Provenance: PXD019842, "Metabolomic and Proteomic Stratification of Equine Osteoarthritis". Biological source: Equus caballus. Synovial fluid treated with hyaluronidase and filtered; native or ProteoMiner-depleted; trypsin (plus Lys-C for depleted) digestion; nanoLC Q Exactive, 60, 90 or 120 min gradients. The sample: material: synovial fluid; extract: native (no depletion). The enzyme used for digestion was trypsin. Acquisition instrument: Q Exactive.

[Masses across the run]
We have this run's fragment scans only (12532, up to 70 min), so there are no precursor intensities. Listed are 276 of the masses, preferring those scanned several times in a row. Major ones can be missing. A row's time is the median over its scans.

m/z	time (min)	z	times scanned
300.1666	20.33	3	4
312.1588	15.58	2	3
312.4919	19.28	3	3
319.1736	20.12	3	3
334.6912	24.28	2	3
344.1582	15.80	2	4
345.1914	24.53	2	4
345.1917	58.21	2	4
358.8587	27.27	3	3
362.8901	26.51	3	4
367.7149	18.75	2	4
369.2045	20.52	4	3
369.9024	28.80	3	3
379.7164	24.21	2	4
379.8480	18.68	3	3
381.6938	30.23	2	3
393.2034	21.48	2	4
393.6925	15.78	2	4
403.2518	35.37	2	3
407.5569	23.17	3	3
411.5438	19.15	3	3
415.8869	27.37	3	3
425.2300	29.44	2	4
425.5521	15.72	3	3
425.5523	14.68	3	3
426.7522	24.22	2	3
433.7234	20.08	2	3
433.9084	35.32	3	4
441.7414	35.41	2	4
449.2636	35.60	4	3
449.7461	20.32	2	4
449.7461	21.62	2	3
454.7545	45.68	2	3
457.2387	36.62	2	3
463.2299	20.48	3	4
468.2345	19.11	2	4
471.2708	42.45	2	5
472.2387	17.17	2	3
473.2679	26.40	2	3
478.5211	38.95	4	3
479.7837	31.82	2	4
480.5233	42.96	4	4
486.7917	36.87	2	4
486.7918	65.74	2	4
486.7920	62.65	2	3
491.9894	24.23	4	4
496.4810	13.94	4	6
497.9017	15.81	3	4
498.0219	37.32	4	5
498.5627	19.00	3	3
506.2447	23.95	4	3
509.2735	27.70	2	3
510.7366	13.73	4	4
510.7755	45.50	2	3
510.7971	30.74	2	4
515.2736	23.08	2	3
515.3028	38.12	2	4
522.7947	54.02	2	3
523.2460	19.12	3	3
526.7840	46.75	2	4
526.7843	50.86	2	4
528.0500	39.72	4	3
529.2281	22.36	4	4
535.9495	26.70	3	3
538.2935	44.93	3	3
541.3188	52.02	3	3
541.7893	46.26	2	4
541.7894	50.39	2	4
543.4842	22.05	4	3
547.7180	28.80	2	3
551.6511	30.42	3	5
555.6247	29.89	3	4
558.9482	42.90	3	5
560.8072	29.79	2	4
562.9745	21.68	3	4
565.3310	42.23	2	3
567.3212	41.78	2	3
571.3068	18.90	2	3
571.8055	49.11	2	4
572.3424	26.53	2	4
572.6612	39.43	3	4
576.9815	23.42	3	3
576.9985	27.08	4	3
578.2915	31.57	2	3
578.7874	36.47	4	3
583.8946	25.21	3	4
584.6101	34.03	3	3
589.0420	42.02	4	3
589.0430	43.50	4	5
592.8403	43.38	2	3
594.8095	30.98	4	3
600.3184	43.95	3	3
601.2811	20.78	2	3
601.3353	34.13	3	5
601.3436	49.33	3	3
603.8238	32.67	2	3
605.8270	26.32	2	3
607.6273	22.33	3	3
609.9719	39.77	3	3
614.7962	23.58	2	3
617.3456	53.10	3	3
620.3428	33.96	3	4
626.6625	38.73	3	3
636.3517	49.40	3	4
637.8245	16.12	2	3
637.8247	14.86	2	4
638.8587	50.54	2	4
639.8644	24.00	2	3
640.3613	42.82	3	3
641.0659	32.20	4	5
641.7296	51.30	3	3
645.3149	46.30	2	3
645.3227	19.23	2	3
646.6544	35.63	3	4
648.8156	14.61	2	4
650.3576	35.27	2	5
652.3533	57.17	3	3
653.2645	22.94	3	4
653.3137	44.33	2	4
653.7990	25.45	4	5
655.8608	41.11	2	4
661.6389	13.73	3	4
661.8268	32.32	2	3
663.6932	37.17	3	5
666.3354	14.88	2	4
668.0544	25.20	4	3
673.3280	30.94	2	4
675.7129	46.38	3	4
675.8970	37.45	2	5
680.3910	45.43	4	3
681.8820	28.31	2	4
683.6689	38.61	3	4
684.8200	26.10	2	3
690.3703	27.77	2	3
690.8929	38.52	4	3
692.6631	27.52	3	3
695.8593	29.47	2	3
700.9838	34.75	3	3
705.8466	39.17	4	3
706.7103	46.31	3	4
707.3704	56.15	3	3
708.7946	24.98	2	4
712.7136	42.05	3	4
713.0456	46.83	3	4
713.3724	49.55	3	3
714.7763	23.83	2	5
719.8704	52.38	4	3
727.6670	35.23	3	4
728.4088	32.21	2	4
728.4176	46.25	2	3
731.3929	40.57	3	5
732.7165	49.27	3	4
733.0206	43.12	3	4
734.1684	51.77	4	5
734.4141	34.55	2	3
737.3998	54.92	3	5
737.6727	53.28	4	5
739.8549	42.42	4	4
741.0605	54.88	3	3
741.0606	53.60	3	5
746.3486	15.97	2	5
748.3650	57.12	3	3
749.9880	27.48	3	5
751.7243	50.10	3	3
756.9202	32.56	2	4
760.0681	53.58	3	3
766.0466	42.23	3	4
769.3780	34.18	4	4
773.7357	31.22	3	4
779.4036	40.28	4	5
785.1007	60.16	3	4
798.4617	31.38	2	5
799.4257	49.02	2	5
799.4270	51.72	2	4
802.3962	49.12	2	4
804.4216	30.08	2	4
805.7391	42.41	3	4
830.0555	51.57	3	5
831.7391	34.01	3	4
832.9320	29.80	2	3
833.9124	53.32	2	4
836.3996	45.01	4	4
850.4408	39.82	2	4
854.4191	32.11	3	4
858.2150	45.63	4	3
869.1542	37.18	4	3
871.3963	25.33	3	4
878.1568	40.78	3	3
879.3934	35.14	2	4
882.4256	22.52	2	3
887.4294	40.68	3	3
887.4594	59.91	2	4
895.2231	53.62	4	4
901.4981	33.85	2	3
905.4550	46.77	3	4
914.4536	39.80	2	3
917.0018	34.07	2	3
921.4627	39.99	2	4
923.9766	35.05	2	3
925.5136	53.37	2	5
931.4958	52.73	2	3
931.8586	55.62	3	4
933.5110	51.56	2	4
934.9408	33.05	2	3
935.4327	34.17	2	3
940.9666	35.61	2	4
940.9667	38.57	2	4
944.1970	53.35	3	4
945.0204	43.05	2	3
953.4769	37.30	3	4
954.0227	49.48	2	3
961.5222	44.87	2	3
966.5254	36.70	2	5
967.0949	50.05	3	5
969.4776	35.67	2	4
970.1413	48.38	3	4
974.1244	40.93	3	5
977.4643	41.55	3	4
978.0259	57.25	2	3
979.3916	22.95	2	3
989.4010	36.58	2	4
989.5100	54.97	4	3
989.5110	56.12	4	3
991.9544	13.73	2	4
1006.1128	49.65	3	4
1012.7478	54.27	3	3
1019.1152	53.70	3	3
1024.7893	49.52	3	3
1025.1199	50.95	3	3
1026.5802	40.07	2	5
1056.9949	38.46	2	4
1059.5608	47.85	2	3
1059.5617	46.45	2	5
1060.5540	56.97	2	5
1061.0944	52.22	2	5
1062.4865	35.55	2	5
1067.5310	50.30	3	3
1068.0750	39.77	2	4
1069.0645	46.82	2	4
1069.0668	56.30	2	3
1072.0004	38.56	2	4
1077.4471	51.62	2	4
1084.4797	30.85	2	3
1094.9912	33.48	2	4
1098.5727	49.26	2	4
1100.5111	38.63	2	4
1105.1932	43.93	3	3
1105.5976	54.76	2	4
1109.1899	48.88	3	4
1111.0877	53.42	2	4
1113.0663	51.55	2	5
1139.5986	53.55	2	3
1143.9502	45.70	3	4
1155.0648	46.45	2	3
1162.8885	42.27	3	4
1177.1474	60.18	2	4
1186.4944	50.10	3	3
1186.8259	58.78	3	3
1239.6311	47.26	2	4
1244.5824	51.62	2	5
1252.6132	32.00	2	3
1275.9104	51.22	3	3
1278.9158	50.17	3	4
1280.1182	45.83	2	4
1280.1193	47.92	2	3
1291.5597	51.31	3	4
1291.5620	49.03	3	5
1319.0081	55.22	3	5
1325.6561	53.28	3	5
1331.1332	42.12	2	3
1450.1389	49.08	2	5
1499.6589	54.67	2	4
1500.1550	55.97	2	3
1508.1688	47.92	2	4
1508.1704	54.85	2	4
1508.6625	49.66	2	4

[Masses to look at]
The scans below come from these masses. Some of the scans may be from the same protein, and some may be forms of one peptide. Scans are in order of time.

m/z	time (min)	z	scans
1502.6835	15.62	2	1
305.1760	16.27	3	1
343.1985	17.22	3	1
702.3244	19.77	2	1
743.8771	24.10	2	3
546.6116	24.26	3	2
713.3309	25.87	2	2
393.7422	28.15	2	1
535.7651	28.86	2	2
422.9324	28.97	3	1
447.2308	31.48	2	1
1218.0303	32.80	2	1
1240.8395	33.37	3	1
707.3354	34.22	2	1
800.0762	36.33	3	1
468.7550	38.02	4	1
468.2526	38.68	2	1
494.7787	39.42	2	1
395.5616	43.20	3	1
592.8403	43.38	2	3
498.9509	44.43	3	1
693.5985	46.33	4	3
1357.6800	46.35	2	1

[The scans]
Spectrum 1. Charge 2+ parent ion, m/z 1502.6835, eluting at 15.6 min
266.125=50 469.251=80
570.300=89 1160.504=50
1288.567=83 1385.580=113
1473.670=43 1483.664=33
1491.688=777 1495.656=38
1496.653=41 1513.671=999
Fragment assignments: none made
Suggested sequence: unidentified

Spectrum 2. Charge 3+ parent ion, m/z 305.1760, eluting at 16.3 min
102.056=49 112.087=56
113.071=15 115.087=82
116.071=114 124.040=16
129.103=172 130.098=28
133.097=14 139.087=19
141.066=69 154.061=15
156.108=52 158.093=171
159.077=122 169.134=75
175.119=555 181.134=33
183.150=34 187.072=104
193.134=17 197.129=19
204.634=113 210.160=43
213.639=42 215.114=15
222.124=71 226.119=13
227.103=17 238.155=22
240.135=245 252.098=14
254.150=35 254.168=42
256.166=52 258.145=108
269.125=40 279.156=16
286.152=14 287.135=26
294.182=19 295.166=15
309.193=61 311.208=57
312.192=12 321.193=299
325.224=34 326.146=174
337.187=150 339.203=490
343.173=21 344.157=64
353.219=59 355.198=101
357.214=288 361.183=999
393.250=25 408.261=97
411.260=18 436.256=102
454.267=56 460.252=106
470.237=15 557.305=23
Fragment assignments: 102.056 [a1], 112.087 [immonium R-NH3], 158.093 [y1-NH3], 159.077 [int(GE-CO)], 169.134 [int(VP-CO)], 175.119 [y1], 187.072 [int(GE)], 197.129 [int(VP)], 240.135 [b2-H2O], 254.150 [int(PVG)], 258.145 [b2], 279.156 [y5²⁺], 286.152 [y2-H2O], 287.135 [y2-NH3], 325.224 [int(KVP)], 339.203 [b3-H2O], 343.173 [y3-H2O], 344.157 [y3-NH3], 353.219 [int(VPVG)], 357.214 [b3], 361.183 [y3], 436.256 [b4-H2O], 454.267 [b4], 460.252 [y4], 557.305 [y5]
Suggested sequence: EKVPVGER
Reliability: very high, 99%
Protein: Haptoglobin (LOC100067869, F6XWM5)

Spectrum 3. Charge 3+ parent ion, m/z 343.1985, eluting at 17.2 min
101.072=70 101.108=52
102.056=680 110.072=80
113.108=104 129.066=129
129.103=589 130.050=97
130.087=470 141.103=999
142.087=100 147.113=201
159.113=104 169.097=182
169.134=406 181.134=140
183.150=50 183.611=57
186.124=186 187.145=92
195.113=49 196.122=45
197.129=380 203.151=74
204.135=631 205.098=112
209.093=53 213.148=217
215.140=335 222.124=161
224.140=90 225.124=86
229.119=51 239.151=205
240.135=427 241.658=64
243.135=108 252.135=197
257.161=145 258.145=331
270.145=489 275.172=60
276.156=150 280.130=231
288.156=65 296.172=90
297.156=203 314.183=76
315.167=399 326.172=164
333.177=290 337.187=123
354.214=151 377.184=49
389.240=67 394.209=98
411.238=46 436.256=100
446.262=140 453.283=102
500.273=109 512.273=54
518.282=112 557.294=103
Fragment assignments: 101.072 [immonium Q], 101.108 [immonium K], 102.056 [immonium E], 129.103 [y1-H2O], 130.087 [y1-NH3], 147.113 [y1], 186.124 [b1], 258.145 [y2-H2O], 276.156 [y2], 296.172 [b2-H2O], 297.156 [b2-NH3], 314.183 [b2], 389.240 [y3], 394.209 [b3-NH3], 411.238 [b3], 500.273 [y4-H2O], 518.282 [y4]
Suggested sequence: [Carbamidomethyl]-KQPVEIEK
Reliability: very low, 35%
Alternatives: K[Carbamidomethyl]QPVEIEK, very low, 20%; KQPVEIE[Carbamidomethyl]K, very low, 10%
Too few site-determining ions to place the modification firmly.
Protein: Haptoglobin (LOC100067869, F6XWM5), if the peptide is right

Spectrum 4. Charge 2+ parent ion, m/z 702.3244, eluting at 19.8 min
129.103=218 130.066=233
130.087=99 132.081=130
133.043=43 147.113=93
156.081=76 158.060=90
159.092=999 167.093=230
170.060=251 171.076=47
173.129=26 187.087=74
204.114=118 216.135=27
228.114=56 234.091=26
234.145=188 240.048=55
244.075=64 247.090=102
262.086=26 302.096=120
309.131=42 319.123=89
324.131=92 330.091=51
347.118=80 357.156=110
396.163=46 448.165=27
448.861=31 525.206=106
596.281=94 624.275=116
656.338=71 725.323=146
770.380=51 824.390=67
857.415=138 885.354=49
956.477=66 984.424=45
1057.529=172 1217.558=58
Fragment assignments: 129.103 [y1-H2O], 130.087 [y1-NH3], 133.043 [immonium C(cam)], 147.113 [y1], 159.092 [immonium W], 216.135 [y2-H2O], 234.091 [int(C[Carbamidomethyl]T-CO)], 234.145 [y2], 244.075 [int(C[Carbamidomethyl]T-H2O)], 262.086 [int(C[Carbamidomethyl]T)], 309.131 [int(NH[Carbamidomethyl])], 319.123 [a2], 324.131 [int(H[Carbamidomethyl]E)], 347.118 [b2], 396.163 [int(SNH[Carbamidomethyl])], 448.165 [b3], 525.206 [int(SNH[Carbamidomethyl]E)], 656.338 [y5], 770.380 [y6], 857.415 [y7], 956.477 [y8], 1057.529 [y9], 1217.558 [y10]
Suggested sequence: WC[Carbamidomethyl]TVSNH[Carbamidomethyl]EVSK
Reliability: low, 50%
Alternatives: WC[Carbamidomethyl]TVSNHE[Carbamidomethyl]VSK, very low, 25%
Too few site-determining ions to place the modification firmly.
Protein: Serotransferrin (TF, P27425), if the peptide is right

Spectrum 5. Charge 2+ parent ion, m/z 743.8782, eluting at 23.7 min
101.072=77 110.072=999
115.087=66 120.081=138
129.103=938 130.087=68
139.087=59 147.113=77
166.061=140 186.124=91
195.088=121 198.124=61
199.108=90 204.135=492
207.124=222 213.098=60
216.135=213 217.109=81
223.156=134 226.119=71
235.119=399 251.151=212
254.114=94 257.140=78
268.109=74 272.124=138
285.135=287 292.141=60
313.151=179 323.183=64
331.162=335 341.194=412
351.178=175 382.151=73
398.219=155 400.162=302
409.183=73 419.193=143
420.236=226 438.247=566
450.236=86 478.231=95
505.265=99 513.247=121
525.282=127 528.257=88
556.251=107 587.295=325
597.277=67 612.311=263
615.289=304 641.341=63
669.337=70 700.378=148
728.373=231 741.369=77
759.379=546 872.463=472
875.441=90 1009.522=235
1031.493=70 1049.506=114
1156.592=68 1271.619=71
Fragment assignments: 110.072 [immonium H], 120.081 [immonium F], 129.103 [y1-H2O], 130.087 [y1-NH3], 147.113 [y1], 186.124 [y2-H2O], 195.088 [int(HG)], 198.124 [b2-H2O], 199.108 [b2-NH3], 204.135 [y2], 207.124 [int(PH-CO)], 216.135 [b2], 223.156 [int(HL-CO)], 235.119 [int(PH)], 251.151 [int(HL)], 254.114 [int(SSP-H2O)], 257.140 [int(FH-CO)], 272.124 [int(SSP)], 285.135 [int(FH)], 292.141 [int(PHG)], 313.151 [b3-H2O], 323.183 [y3-H2O], 331.162 [b3], 341.194 [y3], 398.219 [int(FHL)], 400.162 [int(DFH)], 409.183 [int(SSPH)], 419.193 [int(FSSP)], 420.236 [y4-H2O], 438.247 [y4], 450.236 [a4], 478.231 [b4], 505.265 [y9²⁺], 513.247 [int(DFHL)], 525.282 [y5], 528.257 [int(KDFH)], 587.295 [a5], 597.277 [b5-H2O], 612.311 [y6], 615.289 [b5], 700.378 [a6], 728.373 [b6], 741.369 [y7-H2O], 759.379 [y7], 872.463 [y8], 875.441 [b7], 1009.522 [y9], 1031.493 [b9-H2O], 1049.506 [b9], 1156.592 [y10], 1271.619 [y11]
Suggested sequence: SKDFHLFSSPHGK
Reliability: very high, 99%
Protein: Serotransferrin (TF, P27425)

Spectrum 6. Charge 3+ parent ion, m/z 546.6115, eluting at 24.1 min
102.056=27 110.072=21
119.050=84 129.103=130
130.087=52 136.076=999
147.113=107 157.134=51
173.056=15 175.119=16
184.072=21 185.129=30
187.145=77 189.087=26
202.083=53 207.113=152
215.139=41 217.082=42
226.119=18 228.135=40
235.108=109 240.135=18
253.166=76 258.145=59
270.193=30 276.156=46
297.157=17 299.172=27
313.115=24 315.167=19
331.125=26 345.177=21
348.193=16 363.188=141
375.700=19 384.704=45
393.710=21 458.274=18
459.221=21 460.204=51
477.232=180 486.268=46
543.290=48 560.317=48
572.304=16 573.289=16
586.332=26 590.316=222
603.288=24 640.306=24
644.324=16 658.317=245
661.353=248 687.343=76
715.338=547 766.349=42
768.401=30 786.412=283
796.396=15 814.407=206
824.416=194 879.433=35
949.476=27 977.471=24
Fragment assignments: 102.056 [immonium E], 129.103 [y1-H2O], 130.087 [y1-NH3], 136.076 [immonium Y], 147.113 [y1], 157.134 [int(AL-CO)], 173.056 [int(GD)], 184.072 [int(NS-H2O)], 185.129 [int(AL)], 189.087 [int(SE-CO)], 202.083 [int(NS)], 207.113 [int(YA-CO)], 217.082 [int(SE)], 228.135 [int(LN)], 235.108 [int(YA)], 253.166 [b2-NH3], 258.145 [y2-H2O], 270.193 [b2], 276.156 [y2], 297.157 [int(LNS-H2O)], 299.172 [int(ALN)], 313.115 [int(NSE-H2O)], 315.167 [int(LNS)], 331.125 [int(NSE)], 345.177 [y3-H2O], 348.193 [int(YAL)], 363.188 [y3], 458.274 [a4], 459.221 [y4-H2O], 460.204 [y4-NH3], 477.232 [y4], 486.268 [b4], 543.290 [b5], 572.304 [y5-H2O], 573.289 [y5-NH3], 590.316 [y5], 640.306 [b6-H2O], 644.324 [y6-NH3], 658.317 [b6], 661.353 [y6], 687.343 [a7], 715.338 [b7], 786.412 [a8], 796.396 [b8-H2O], 814.407 [b8], 824.416 [y7], 949.476 [a9], 977.471 [b9]
Suggested sequence: LRSEGDGVYALNSEK
Reliability: very high, 99%
Protein: Haptoglobin (LOC100067869, F6XWM5)

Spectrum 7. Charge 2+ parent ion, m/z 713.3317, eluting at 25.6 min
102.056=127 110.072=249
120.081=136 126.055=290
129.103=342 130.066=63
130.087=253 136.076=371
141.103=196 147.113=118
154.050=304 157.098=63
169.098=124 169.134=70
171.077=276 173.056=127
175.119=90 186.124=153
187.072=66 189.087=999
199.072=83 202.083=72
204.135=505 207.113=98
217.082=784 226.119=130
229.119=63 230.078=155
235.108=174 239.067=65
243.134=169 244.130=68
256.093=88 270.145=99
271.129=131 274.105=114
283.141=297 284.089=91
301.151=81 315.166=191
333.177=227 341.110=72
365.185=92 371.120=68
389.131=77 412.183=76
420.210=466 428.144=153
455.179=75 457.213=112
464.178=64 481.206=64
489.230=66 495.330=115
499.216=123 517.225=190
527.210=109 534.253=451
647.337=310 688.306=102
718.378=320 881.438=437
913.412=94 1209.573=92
Fragment assignments: 102.056 [immonium E], 129.103 [y1-H2O], 130.087 [y1-NH3], 136.076 [immonium Y], 147.113 [y1], 157.098 [int(GV)], 173.056 [int(GD)], 187.072 [int(EG)], 189.087 [a2], 199.072 [b2-H2O], 202.083 [int(NS)], 207.113 [int(YA-CO)], 217.082 [b2], 230.078 [int(GDG)], 235.108 [int(YA)], 256.093 [b3-H2O], 274.105 [b3], 315.166 [y2-H2O], 333.177 [y2], 371.120 [b4-H2O], 389.131 [b4], 420.210 [y3], 428.144 [b5-H2O], 517.225 [y4-NH3], 527.210 [b6-H2O], 534.253 [y4], 647.337 [y5], 718.378 [y6], 881.438 [y7], 1209.573 [y11]
Suggested sequence: SEGDGVYALNSE[Carbamidomethyl]K
Reliability: moderate, 75%
Protein: Haptoglobin (LOC100067869, F6XWM5), if the peptide is right

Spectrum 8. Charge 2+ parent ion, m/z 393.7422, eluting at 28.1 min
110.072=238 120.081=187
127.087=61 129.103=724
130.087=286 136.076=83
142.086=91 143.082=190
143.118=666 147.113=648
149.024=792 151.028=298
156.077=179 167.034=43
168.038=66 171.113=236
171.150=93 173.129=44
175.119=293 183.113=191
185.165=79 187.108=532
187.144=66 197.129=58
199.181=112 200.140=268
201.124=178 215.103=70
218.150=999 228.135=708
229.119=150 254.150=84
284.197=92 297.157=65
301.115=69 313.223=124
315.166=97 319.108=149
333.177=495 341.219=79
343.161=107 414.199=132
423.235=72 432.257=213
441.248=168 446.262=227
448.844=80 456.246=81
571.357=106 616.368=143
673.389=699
Fragment assignments: 129.103 [y1-H2O], 130.087 [y1-NH3], 143.118 [a2], 147.113 [y1], 171.113 [b2], 200.140 [a3], 201.124 [y2-NH3], 218.150 [y2], 228.135 [b3], 229.119 [int(LD)], 284.197 [int(GLL)], 313.223 [a4], 315.166 [y3-H2O], 333.177 [y3], 341.219 [b4], 446.262 [y4], 616.368 [y6], 673.389 [y7]
Suggested sequence: IGGLLDAK
Reliability: very high, 99%
Protein: Haptoglobin (LOC100067869, F6XWM5)

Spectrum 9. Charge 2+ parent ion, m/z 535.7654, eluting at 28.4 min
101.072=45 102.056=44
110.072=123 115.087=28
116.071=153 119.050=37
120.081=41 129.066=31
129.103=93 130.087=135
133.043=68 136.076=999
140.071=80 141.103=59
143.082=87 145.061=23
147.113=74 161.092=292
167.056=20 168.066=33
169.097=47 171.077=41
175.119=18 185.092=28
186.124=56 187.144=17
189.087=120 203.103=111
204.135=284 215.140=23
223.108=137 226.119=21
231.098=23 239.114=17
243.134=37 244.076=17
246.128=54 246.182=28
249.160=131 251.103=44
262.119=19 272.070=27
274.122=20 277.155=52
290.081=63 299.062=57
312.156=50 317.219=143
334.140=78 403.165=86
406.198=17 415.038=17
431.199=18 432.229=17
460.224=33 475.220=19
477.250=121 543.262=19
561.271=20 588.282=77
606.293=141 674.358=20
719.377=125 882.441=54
Fragment assignments: none made
Suggested sequence: none found

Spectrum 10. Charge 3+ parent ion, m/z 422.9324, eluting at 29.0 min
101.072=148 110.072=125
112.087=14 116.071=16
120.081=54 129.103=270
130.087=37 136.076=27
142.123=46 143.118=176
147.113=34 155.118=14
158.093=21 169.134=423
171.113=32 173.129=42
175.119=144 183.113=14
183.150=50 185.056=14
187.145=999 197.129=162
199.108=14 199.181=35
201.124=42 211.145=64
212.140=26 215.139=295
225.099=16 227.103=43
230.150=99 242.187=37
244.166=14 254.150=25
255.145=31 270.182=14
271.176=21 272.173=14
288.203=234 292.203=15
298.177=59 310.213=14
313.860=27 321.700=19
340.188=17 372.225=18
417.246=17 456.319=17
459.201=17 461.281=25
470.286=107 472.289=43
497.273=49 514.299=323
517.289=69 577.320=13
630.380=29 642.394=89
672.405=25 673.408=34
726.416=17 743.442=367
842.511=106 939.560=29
Fragment assignments: 112.087 [immonium R-NH3], 158.093 [y1-NH3], 173.129 [int(VT-CO)], 175.119 [y1], 183.113 [int(VT-H2O)], 183.150 [int(LP-CO)], 187.145 [a2], 197.129 [b2-H2O], 199.108 [int(PE-CO)], 201.124 [int(VT)], 211.145 [int(LP)], 212.140 [int(TK-H2O)], 215.139 [b2], 227.103 [int(PE)], 230.150 [int(TK)], 271.176 [y2-NH3], 288.203 [y2], 298.177 [int(PVT)], 310.213 [b3-H2O], 313.860 [y8³⁺], 321.700 [y5²⁺], 340.188 [int(PEI)], 372.225 [y6²⁺], 417.246 [y3], 461.281 [y8-H2O²⁺], 470.286 [y8²⁺], 497.273 [y4-NH3], 514.299 [y4], 642.394 [y5], 726.416 [y6-NH3], 743.442 [y6], 842.511 [y7], 939.560 [y8]
Suggested sequence: TLLPVTKPEIR
Reliability: very high, 99%
Protein: Complement C5 (C5, A0A9L0RMF3)

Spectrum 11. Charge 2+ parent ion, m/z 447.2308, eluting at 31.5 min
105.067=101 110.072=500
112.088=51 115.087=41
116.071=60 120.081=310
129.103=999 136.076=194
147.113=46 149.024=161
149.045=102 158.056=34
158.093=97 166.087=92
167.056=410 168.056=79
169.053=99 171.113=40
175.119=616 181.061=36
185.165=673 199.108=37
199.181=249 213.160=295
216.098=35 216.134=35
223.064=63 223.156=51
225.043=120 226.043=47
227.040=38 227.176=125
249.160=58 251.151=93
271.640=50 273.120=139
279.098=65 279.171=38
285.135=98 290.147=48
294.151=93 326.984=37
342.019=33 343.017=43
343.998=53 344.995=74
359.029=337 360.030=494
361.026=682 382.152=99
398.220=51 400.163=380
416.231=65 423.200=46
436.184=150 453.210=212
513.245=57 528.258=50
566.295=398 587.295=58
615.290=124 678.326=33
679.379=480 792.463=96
Fragment assignments: none made
Suggested sequence: not identified

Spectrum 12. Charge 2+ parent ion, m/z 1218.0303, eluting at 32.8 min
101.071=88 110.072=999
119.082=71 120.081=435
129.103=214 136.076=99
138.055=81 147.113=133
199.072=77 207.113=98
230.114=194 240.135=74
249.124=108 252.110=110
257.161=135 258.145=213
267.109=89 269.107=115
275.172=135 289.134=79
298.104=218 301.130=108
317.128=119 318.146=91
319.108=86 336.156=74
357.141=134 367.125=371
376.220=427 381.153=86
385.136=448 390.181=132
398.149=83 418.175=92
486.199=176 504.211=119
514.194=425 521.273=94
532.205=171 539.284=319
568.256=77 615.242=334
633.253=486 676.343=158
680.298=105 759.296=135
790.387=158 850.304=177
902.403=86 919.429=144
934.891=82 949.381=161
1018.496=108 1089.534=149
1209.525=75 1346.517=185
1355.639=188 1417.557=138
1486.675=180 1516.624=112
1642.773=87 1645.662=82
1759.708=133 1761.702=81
Fragment assignments: 129.103 [y1-H2O], 136.076 [immonium Y], 147.113 [y1], 486.199 [b5-H2O], 504.211 [b5]
Suggested sequence: EGMVSIM[Oxidation]SYRNADYSYSMWK selected as M+1
Reliability: very low, 35%
Alternatives: EGMVSIMSYRNADYSYSM[Oxidation]WK selected as M+1, very low, 5%; EGMVSIMSYRN[Deamidated]ADYSYSM[Oxidation]WK, very low, 5%
Protein: Complement C5 (C5, A0A9L0RMF3), if the peptide is right

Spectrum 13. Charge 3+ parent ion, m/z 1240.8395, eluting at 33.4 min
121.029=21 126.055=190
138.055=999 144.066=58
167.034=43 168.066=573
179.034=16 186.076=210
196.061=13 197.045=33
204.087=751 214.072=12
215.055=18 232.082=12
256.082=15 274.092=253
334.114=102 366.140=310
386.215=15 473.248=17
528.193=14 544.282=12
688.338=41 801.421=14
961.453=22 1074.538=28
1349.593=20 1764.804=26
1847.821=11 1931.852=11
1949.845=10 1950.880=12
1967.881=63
Fragment assignments: 138.055 [HexNAc fragment], 144.066 [HexNAc fragment], 168.066 [HexNAc-2H2O], 186.076 [HexNAc-H2O], 204.087 [HexNAc], 366.140 [HexHexNAc], 386.215 [y4], 473.248 [y5], 528.193 [Hex2HexNAc], 544.282 [y6], 688.338 [y8], 801.421 [y9], 961.453 [y10], 1074.538 [y11], 1349.593 [y13], 1764.804 [Y0], 1967.881 [Y1]
Suggested sequence: NSTLC[Carbamidomethyl]DLC[Carbamidomethyl]IGSASGPGR carrying about 1956 Da of N-glycan of unsettled composition
Reliability: high, 90%
Protein: Serotransferrin (TF, P27425) (or a close relative)

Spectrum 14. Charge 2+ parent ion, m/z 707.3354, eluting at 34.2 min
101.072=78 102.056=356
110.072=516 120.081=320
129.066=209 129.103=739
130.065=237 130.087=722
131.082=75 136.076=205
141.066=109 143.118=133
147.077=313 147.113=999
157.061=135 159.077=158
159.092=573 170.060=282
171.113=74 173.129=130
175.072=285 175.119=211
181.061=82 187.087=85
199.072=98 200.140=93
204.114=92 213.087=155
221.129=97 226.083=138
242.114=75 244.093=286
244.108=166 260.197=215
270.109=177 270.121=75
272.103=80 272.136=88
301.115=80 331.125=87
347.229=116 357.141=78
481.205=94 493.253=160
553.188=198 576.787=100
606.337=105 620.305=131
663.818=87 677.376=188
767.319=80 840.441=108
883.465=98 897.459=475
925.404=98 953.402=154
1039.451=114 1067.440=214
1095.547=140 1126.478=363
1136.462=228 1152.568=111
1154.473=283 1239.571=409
Fragment assignments: 129.103 [y1-H2O], 130.087 [y1-NH3], 147.077 [a2], 147.113 [y1], 157.061 [b2-H2O], 159.092 [immonium W], 175.072 [b2], 242.114 [int(SGP)], 244.093 [b3-H2O], 260.197 [y2], 301.115 [b4-H2O], 347.229 [y3], 553.188 [b6], 576.787 [y10²⁺], 620.305 [y11²⁺], 663.818 [y12²⁺], 767.319 [b8], 925.404 [a9], 953.402 [b9], 1039.451 [a10], 1067.440 [b10], 1095.547 [y9], 1126.478 [a11], 1136.462 [b11-H2O], 1152.568 [y10], 1154.473 [b11]
Suggested sequence: SSSGPDLTWNSLK, carrying a sodium ion in place of a proton (+21.982 Da) at an undetermined site
Reliability: high, 90%
Protein: a variant or close relative of Serotransferrin (TF, P27425)

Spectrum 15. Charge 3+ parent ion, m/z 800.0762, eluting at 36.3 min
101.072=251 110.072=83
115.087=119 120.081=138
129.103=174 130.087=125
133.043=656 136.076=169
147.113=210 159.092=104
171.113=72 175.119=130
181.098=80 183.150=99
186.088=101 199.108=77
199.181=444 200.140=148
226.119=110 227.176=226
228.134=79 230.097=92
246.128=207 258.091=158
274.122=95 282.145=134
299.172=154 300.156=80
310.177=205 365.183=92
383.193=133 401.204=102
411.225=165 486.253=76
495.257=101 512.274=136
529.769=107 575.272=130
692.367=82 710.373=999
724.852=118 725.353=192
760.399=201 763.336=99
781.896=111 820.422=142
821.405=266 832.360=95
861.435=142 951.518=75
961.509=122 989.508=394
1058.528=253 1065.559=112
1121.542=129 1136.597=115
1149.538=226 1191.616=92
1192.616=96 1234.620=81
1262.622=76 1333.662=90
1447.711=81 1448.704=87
Fragment assignments: 101.072 [immonium Q], 120.081 [immonium F], 129.103 [y1-H2O], 130.087 [y1-NH3], 133.043 [immonium C(cam)], 136.076 [immonium Y], 147.113 [y1], 171.113 [int(PT-CO)], 181.098 [int(PT-H2O)], 186.088 [int(AN)], 199.108 [int(PT)], 199.181 [a2], 200.140 [int(NL-CO)], 226.119 [int(QP)], 227.176 [b2], 228.134 [int(NL)], 246.128 [int(C[Carbamidomethyl]L-CO)], 274.122 [int(C[Carbamidomethyl]L)], 282.145 [int(PTT-H2O)], 299.172 [int(LAN)], 300.156 [int(PTT)], 310.177 [y2], 401.204 [int(PTTT)], 411.225 [y3], 486.253 [b8-H2O²⁺], 495.257 [b8²⁺], 512.274 [y4], 575.272 [b9²⁺], 692.367 [y6-H2O], 710.373 [y6], 760.399 [b6], 820.422 [y7-H2O], 821.405 [y7-NH3], 951.518 [y8], 961.509 [a8], 989.508 [b8], 1065.559 [y9], 1121.542 [a9], 1136.597 [y10], 1149.538 [b9], 1234.620 [a10], 1262.622 [b10], 1333.662 [b11], 1447.711 [b12], 1448.704 [b12 isotope]
Suggested sequence: LLFRDDTQC[Carbamidomethyl]LANLQPTTTYK
Reliability: very high, 99%
Protein: Serotransferrin (TF, P27425)

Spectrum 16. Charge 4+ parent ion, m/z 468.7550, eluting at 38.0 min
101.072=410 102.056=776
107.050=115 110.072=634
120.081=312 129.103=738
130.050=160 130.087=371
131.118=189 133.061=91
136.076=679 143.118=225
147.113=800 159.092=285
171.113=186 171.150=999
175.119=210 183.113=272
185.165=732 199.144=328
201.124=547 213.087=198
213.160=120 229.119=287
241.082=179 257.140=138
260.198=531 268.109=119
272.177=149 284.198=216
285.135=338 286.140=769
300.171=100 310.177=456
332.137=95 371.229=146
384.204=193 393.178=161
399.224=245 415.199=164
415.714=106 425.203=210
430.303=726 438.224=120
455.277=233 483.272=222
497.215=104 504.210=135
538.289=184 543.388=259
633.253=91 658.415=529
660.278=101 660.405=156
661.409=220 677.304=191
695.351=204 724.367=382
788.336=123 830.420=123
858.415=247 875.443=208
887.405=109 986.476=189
Fragment assignments: 101.072 [immonium Q], 102.056 [immonium E], 110.072 [immonium H], 120.081 [immonium F], 129.103 [y1-H2O], 130.087 [y1-NH3], 136.076 [immonium Y], 147.113 [y1], 171.150 [a2], 199.144 [b2], 260.198 [y2], 284.198 [int(IGL)], 286.140 [int(DIG)], 384.204 [int(VFH)], 399.224 [int(DIGL)], 430.303 [y4], 455.277 [a4], 483.272 [b4], 497.215 [int(FHPD)], 504.210 [int(PDYQ)], 543.388 [y5], 633.253 [int(PDYQE)], 658.415 [y6], 695.351 [b6], 830.420 [a7], 858.415 [b7], 986.476 [b8]
Suggested sequence: VVFHPDYQEVDIGLIK
Reliability: very high, 99%
Protein: Haptoglobin (LOC100067869, F6XWM5)

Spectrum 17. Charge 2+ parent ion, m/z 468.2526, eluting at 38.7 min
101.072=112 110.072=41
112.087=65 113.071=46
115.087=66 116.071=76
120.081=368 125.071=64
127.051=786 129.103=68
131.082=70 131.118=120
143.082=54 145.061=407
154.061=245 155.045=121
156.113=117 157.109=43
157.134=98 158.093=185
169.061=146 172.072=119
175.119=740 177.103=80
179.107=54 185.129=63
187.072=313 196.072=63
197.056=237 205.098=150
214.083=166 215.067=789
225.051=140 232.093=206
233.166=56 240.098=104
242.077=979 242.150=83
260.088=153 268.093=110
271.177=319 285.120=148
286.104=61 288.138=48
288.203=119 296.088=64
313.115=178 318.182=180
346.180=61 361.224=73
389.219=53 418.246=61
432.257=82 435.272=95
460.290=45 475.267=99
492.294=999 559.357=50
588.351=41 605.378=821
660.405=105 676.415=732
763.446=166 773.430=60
Fragment assignments: 112.087 [immonium R-NH3], 120.081 [immonium F], 145.061 [a1], 157.109 [y1-H2O], 157.134 [int(AL-CO)], 158.093 [y1-NH3], 175.119 [y1], 177.103 [int(GF-CO)], 185.129 [int(AL)], 205.098 [int(GF)], 232.093 [a2], 242.077 [b2-H2O], 242.150 [int(ALG)], 260.088 [b2], 271.177 [y2-NH3], 288.203 [y2], 313.115 [b3-H2O], 318.182 [int(LGF)], 389.219 [int(ALGF)], 418.246 [y3-NH3], 435.272 [y3], 475.267 [y4-NH3], 492.294 [y4], 588.351 [y5-NH3], 605.378 [y5], 676.415 [y6], 763.446 [y7]
Suggested sequence: [Carbamidomethyl]-DSALGFLR
Reliability: high, 85%
Alternatives: D[Carbamidomethyl]SALGFLR, very low, 5%
Too few site-determining ions to place the modification firmly.
Protein: Serotransferrin (TF, P27425)

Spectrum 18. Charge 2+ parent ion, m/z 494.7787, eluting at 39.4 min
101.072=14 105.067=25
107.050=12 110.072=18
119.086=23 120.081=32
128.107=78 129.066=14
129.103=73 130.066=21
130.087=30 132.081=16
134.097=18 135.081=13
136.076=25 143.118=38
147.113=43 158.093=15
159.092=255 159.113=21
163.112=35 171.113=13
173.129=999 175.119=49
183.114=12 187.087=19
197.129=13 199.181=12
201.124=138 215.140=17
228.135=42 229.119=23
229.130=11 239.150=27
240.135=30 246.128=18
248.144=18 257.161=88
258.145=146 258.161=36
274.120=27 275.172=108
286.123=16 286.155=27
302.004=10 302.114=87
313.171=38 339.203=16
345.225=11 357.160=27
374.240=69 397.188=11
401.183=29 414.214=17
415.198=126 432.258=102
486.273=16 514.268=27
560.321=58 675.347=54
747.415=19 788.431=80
Fragment assignments: 101.072 [immonium Q], 129.103 [y1-H2O], 130.087 [y1-NH3], 147.113 [y1], 159.092 [immonium W], 173.129 [a2], 183.114 [b2-H2O], 201.124 [b2], 228.135 [int(VQ)], 229.119 [int(LD)], 257.161 [y2-H2O], 258.145 [y2-NH3], 258.161 [int(WV-CO)], 274.120 [int(DW-CO)], 275.172 [y2], 286.155 [int(WV)], 302.114 [int(DW)], 374.240 [y3], 401.183 [int(DWV)], 414.214 [int(WVQ)], 415.198 [int(LDW)], 514.268 [int(LDWV)], 560.321 [y4], 675.347 [y5], 788.431 [y6]
Suggested sequence: SILDWVQK
Reliability: very high, 99%
Protein: Haptoglobin (LOC100067869, F6XWM5)

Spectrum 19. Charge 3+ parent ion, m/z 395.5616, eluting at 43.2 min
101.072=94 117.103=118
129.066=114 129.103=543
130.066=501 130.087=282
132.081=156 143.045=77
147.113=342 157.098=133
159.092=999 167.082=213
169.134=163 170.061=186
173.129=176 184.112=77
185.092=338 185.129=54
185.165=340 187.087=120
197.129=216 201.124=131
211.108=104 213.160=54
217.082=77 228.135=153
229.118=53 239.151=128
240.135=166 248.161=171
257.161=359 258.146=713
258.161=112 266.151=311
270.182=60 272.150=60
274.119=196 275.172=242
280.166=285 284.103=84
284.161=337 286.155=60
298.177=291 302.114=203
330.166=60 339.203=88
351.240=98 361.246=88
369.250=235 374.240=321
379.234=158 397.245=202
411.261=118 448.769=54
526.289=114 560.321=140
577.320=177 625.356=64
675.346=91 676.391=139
Against scan 18, this peptide measures about 196.12 Da heavier. Recurring here: that scan's y1, y2, y3, y4 and y5. Moved by the same mass: that scan's b2 to 397.245 (b4 here).
Fragment assignments: 101.072 [immonium Q], 129.103 [y1-H2O], 130.087 [y1-NH3], 147.113 [y1], 159.092 [immonium W], 169.134 [a2], 197.129 [b2], 257.161 [y2-H2O], 258.146 [y2-NH3], 266.151 [b3-H2O], 272.150 [y4-NH3²⁺], 275.172 [y2], 280.166 [int(PSI-H2O)], 284.161 [b3], 298.177 [int(PSI)], 369.250 [a4], 374.240 [y3], 379.234 [b4-H2O], 397.245 [b4], 411.261 [int(PSIL)], 526.289 [int(PSILD)], 560.321 [y4], 625.356 [b6], 675.346 [y5]
Suggested sequence: VPSILDWVQK
Reliability: very high, 99%
Protein: Haptoglobin (LOC100067869, F6XWM5)

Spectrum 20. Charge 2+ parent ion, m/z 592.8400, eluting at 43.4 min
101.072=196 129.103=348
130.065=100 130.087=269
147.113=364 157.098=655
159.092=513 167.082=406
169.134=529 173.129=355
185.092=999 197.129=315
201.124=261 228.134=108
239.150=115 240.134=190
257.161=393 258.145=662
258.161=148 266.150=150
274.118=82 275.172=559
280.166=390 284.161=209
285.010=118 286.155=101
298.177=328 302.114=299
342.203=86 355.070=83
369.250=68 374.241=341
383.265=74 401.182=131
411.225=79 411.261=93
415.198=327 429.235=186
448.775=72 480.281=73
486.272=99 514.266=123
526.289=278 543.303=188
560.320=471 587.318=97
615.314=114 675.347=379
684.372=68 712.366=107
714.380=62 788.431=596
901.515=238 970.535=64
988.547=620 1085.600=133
Same neutral mass as scan 19, in a different charge state and at about the same time. Shared peaks include that scan's b2, b3, y1, y2, y3, y4 and y5.
Fragment assignments: 101.072 [immonium Q], 129.103 [y1-H2O], 130.087 [y1-NH3], 147.113 [y1], 157.098 [int(PS-CO)], 159.092 [immonium W], 167.082 [int(PS-H2O)], 169.134 [a2], 173.129 [int(SI-CO)], 185.092 [int(PS)], 197.129 [b2], 201.124 [int(SI)], 228.134 [int(VQ)], 257.161 [y2-H2O], 258.145 [y2-NH3], 258.161 [int(WV-CO)], 266.150 [b3-H2O], 274.118 [int(DW-CO)], 275.172 [y2], 280.166 [int(PSI-H2O)], 284.161 [b3], 286.155 [int(WV)], 298.177 [int(PSI)], 302.114 [int(DW)], 342.203 [int(ILD)], 374.241 [y3], 401.182 [int(DWV)], 411.261 [int(PSIL)], 415.198 [int(LDW)], 429.235 [int(SILD)], 514.266 [int(LDWV)], 526.289 [int(PSILD)], 543.303 [y9²⁺], 560.320 [y4], 675.347 [y5], 712.366 [int(PSILDW)], 788.431 [y6], 901.515 [y7], 970.535 [y8-H2O], 988.547 [y8], 1085.600 [y9]
Suggested sequence: VPSILDWVQK
Reliability: very high, 99%
Protein: Haptoglobin (LOC100067869, F6XWM5)

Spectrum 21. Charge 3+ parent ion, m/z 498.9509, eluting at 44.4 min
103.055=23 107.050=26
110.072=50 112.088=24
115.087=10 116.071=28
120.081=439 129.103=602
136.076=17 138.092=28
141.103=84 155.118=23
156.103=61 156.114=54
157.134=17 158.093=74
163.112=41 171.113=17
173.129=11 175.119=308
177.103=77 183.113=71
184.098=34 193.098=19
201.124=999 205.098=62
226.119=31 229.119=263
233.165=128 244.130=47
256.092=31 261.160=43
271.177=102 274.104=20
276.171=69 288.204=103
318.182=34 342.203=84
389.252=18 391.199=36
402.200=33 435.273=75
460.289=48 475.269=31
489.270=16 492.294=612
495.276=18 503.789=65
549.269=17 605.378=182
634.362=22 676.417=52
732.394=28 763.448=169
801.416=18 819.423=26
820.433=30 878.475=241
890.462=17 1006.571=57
Against scan 17, this peptide measures about 559.34 Da heavier. Shared peaks include that scan's y1, y2, y3, y4, y5, y6 and y7. Shifted by that mass: scan 17's b2 to 819.423 (b7 here).
Fragment assignments: 112.088 [immonium R-NH3], 120.081 [immonium F], 158.093 [y1-NH3], 171.113 [int(LG)], 175.119 [y1], 177.103 [int(GF-CO)], 201.124 [a2], 205.098 [int(GF)], 229.119 [b2], 233.165 [int(LF-CO)], 244.130 [int(KD)], 256.092 [int(DSA-H2O)], 261.160 [int(LF)], 271.177 [y2-NH3], 274.104 [int(DSA)], 276.171 [int(FK)], 288.204 [y2], 318.182 [int(LGF)], 342.203 [b3], 389.252 [int(LFK)], 391.199 [int(FKD)], 402.200 [int(KDSA)], 435.273 [y3], 475.269 [y4-NH3], 489.270 [b4], 492.294 [y4], 495.276 [y9-NH3²⁺], 503.789 [y9²⁺], 605.378 [y5], 676.417 [y6], 732.394 [b6], 763.448 [y7], 801.416 [b7-H2O], 819.423 [b7], 878.475 [y8], 890.462 [b8], 1006.571 [y9]
Suggested sequence: DLLFKDSALGFLR
Reliability: very high, 99%
Protein: Serotransferrin (TF, P27425)

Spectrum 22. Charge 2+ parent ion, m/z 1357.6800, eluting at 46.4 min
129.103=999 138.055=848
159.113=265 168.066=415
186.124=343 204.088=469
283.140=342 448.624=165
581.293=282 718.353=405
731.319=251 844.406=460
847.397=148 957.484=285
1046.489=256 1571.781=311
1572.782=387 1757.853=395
Fragment assignments: 129.103 [y1-H2O], 159.113 [a2], 186.124 [int(GK)], 581.293 [y5], 718.353 [y6], 731.319 [b7], 844.406 [b8], 847.397 [y7], 957.484 [b9], 1046.489 [y9], 1571.781 [y14], 1572.782 [y14 isotope], 1757.853 [y15]
Suggested sequence: SVDGKEDLIWGLLNQAQEHFGTEK
Reliability: high, 90%
Protein: Serotransferrin (TF, P27425)

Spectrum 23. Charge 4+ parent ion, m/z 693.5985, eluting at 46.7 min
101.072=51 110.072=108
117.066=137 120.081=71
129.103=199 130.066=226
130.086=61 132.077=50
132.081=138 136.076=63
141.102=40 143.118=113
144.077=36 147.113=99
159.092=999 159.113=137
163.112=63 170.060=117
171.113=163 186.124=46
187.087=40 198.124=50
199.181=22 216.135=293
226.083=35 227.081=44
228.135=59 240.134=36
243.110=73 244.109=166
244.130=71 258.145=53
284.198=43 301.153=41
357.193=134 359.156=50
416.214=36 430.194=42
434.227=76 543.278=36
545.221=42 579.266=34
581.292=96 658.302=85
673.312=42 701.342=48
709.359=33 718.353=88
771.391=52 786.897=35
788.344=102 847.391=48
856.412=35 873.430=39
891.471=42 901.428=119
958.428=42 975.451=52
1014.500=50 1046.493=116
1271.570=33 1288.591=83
Against scan 22, the neutral mass is about 57.02 Da heavier. Recurring here: that scan's y5, y6, y7 and y9. Moved by the same mass: scan 22's b7 to 788.344, b8 to 901.428, b9 to 1014.500.
Fragment assignments: 101.072 [immonium Q], 110.072 [immonium H], 117.066 [a1], 120.081 [immonium F], 129.103 [y1-H2O], 130.066 [y2-NH3²⁺], 130.086 [y1-NH3], 143.118 [int(GL-CO)], 147.113 [y1], 159.092 [immonium W], 171.113 [int(GL)], 186.124 [int(GK)], 216.135 [a2], 228.135 [int(LN)], 243.110 [int(NQ)], 244.109 [int(WG)], 244.130 [b2], 258.145 [y2-H2O], 284.198 [int(GLL)], 301.153 [int(DGK)], 357.193 [int(IWG)], 359.156 [b3], 416.214 [y4-H2O], 430.194 [int(DGKE)], 434.227 [y4], 579.266 [y10-NH3²⁺], 581.292 [y5], 673.312 [b6], 701.342 [y12²⁺], 718.353 [y6], 788.344 [b7], 847.391 [y7], 873.430 [a8], 901.428 [b8], 958.428 [y8-NH3], 975.451 [y8], 1014.500 [b9], 1046.493 [y9], 1271.570 [y11-NH3], 1288.591 [y11]
Suggested sequence: [Carbamidomethyl]-SVDGKEDLIWGLLNQAQEHFGTEK
Reliability: moderate, 70%
Protein: Serotransferrin (TF, P27425), if the peptide is right

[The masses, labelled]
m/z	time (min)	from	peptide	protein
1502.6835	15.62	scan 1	no label	-
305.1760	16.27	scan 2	EKVPVGER	Haptoglobin (F6XWM5)
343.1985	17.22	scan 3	[Carbamidomethyl]-KQPVEIEK (only a guess)	Haptoglobin (F6XWM5), if the peptide is right
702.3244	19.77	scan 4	WC[Carbamidomethyl]TVSNH[Carbamidomethyl]EVSK (uncertain)	TF, if the peptide is right
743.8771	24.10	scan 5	SKDFHLFSSPHGK	TF
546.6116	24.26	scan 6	LRSEGDGVYALNSEK	Haptoglobin (F6XWM5)
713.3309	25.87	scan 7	SEGDGVYALNSE[Carbamidomethyl]K (uncertain)	Haptoglobin (F6XWM5), if the peptide is right
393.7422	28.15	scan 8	IGGLLDAK	Haptoglobin (F6XWM5)
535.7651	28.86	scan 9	no label	-
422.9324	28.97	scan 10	TLLPVTKPEIR	Complement C5 (A0A9L0RMF3)
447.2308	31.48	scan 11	no label	-
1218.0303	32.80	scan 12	EGMVSIM[Oxidation]SYRNADYSYSMWK selected as M+1 (only a guess)	Complement C5 (A0A9L0RMF3), if the peptide is right
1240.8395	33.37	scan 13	NSTLC[Carbamidomethyl]DLC[Carbamidomethyl]IGSASGPGR with an N-glycan of about 1956 Da, composition not settled	TF (or a close relative)
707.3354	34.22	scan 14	SSSGPDLTWNSLK with a sodium ion in place of a proton (+21.982 Da) (unlocalised)	a variant or close relative of TF
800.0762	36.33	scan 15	LLFRDDTQC[Carbamidomethyl]LANLQPTTTYK	TF
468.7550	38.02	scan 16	VVFHPDYQEVDIGLIK	Haptoglobin (F6XWM5)
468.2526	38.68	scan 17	[Carbamidomethyl]-DSALGFLR (site uncertain)	TF
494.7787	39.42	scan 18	SILDWVQK	Haptoglobin (F6XWM5)
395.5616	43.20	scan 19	VPSILDWVQK	Haptoglobin (F6XWM5)
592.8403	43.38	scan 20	VPSILDWVQK	Haptoglobin (F6XWM5)
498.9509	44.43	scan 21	DLLFKDSALGFLR	TF
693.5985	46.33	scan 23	[Carbamidomethyl]-SVDGKEDLIWGLLNQAQEHFGTEK (uncertain)	TF, if the peptide is right
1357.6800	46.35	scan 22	SVDGKEDLIWGLLNQAQEHFGTEK	TF

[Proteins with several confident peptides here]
- Scans 2, 6, 8, 16, 18, 19 and 20: 6 peptides of Haptoglobin (LOC100067869, F6XWM5). These scans cover residues 77-91, 123-130, 196-211, 214-221 and 352-361 of its 366 residues. Scans 3 and 7 may belong here too.
- Scans 5, 13, 14, 15, 17, 21 and 22: 7 peptides of Serotransferrin (TF, P27425) or of its close relatives. Scans 4 and 23 may belong here too.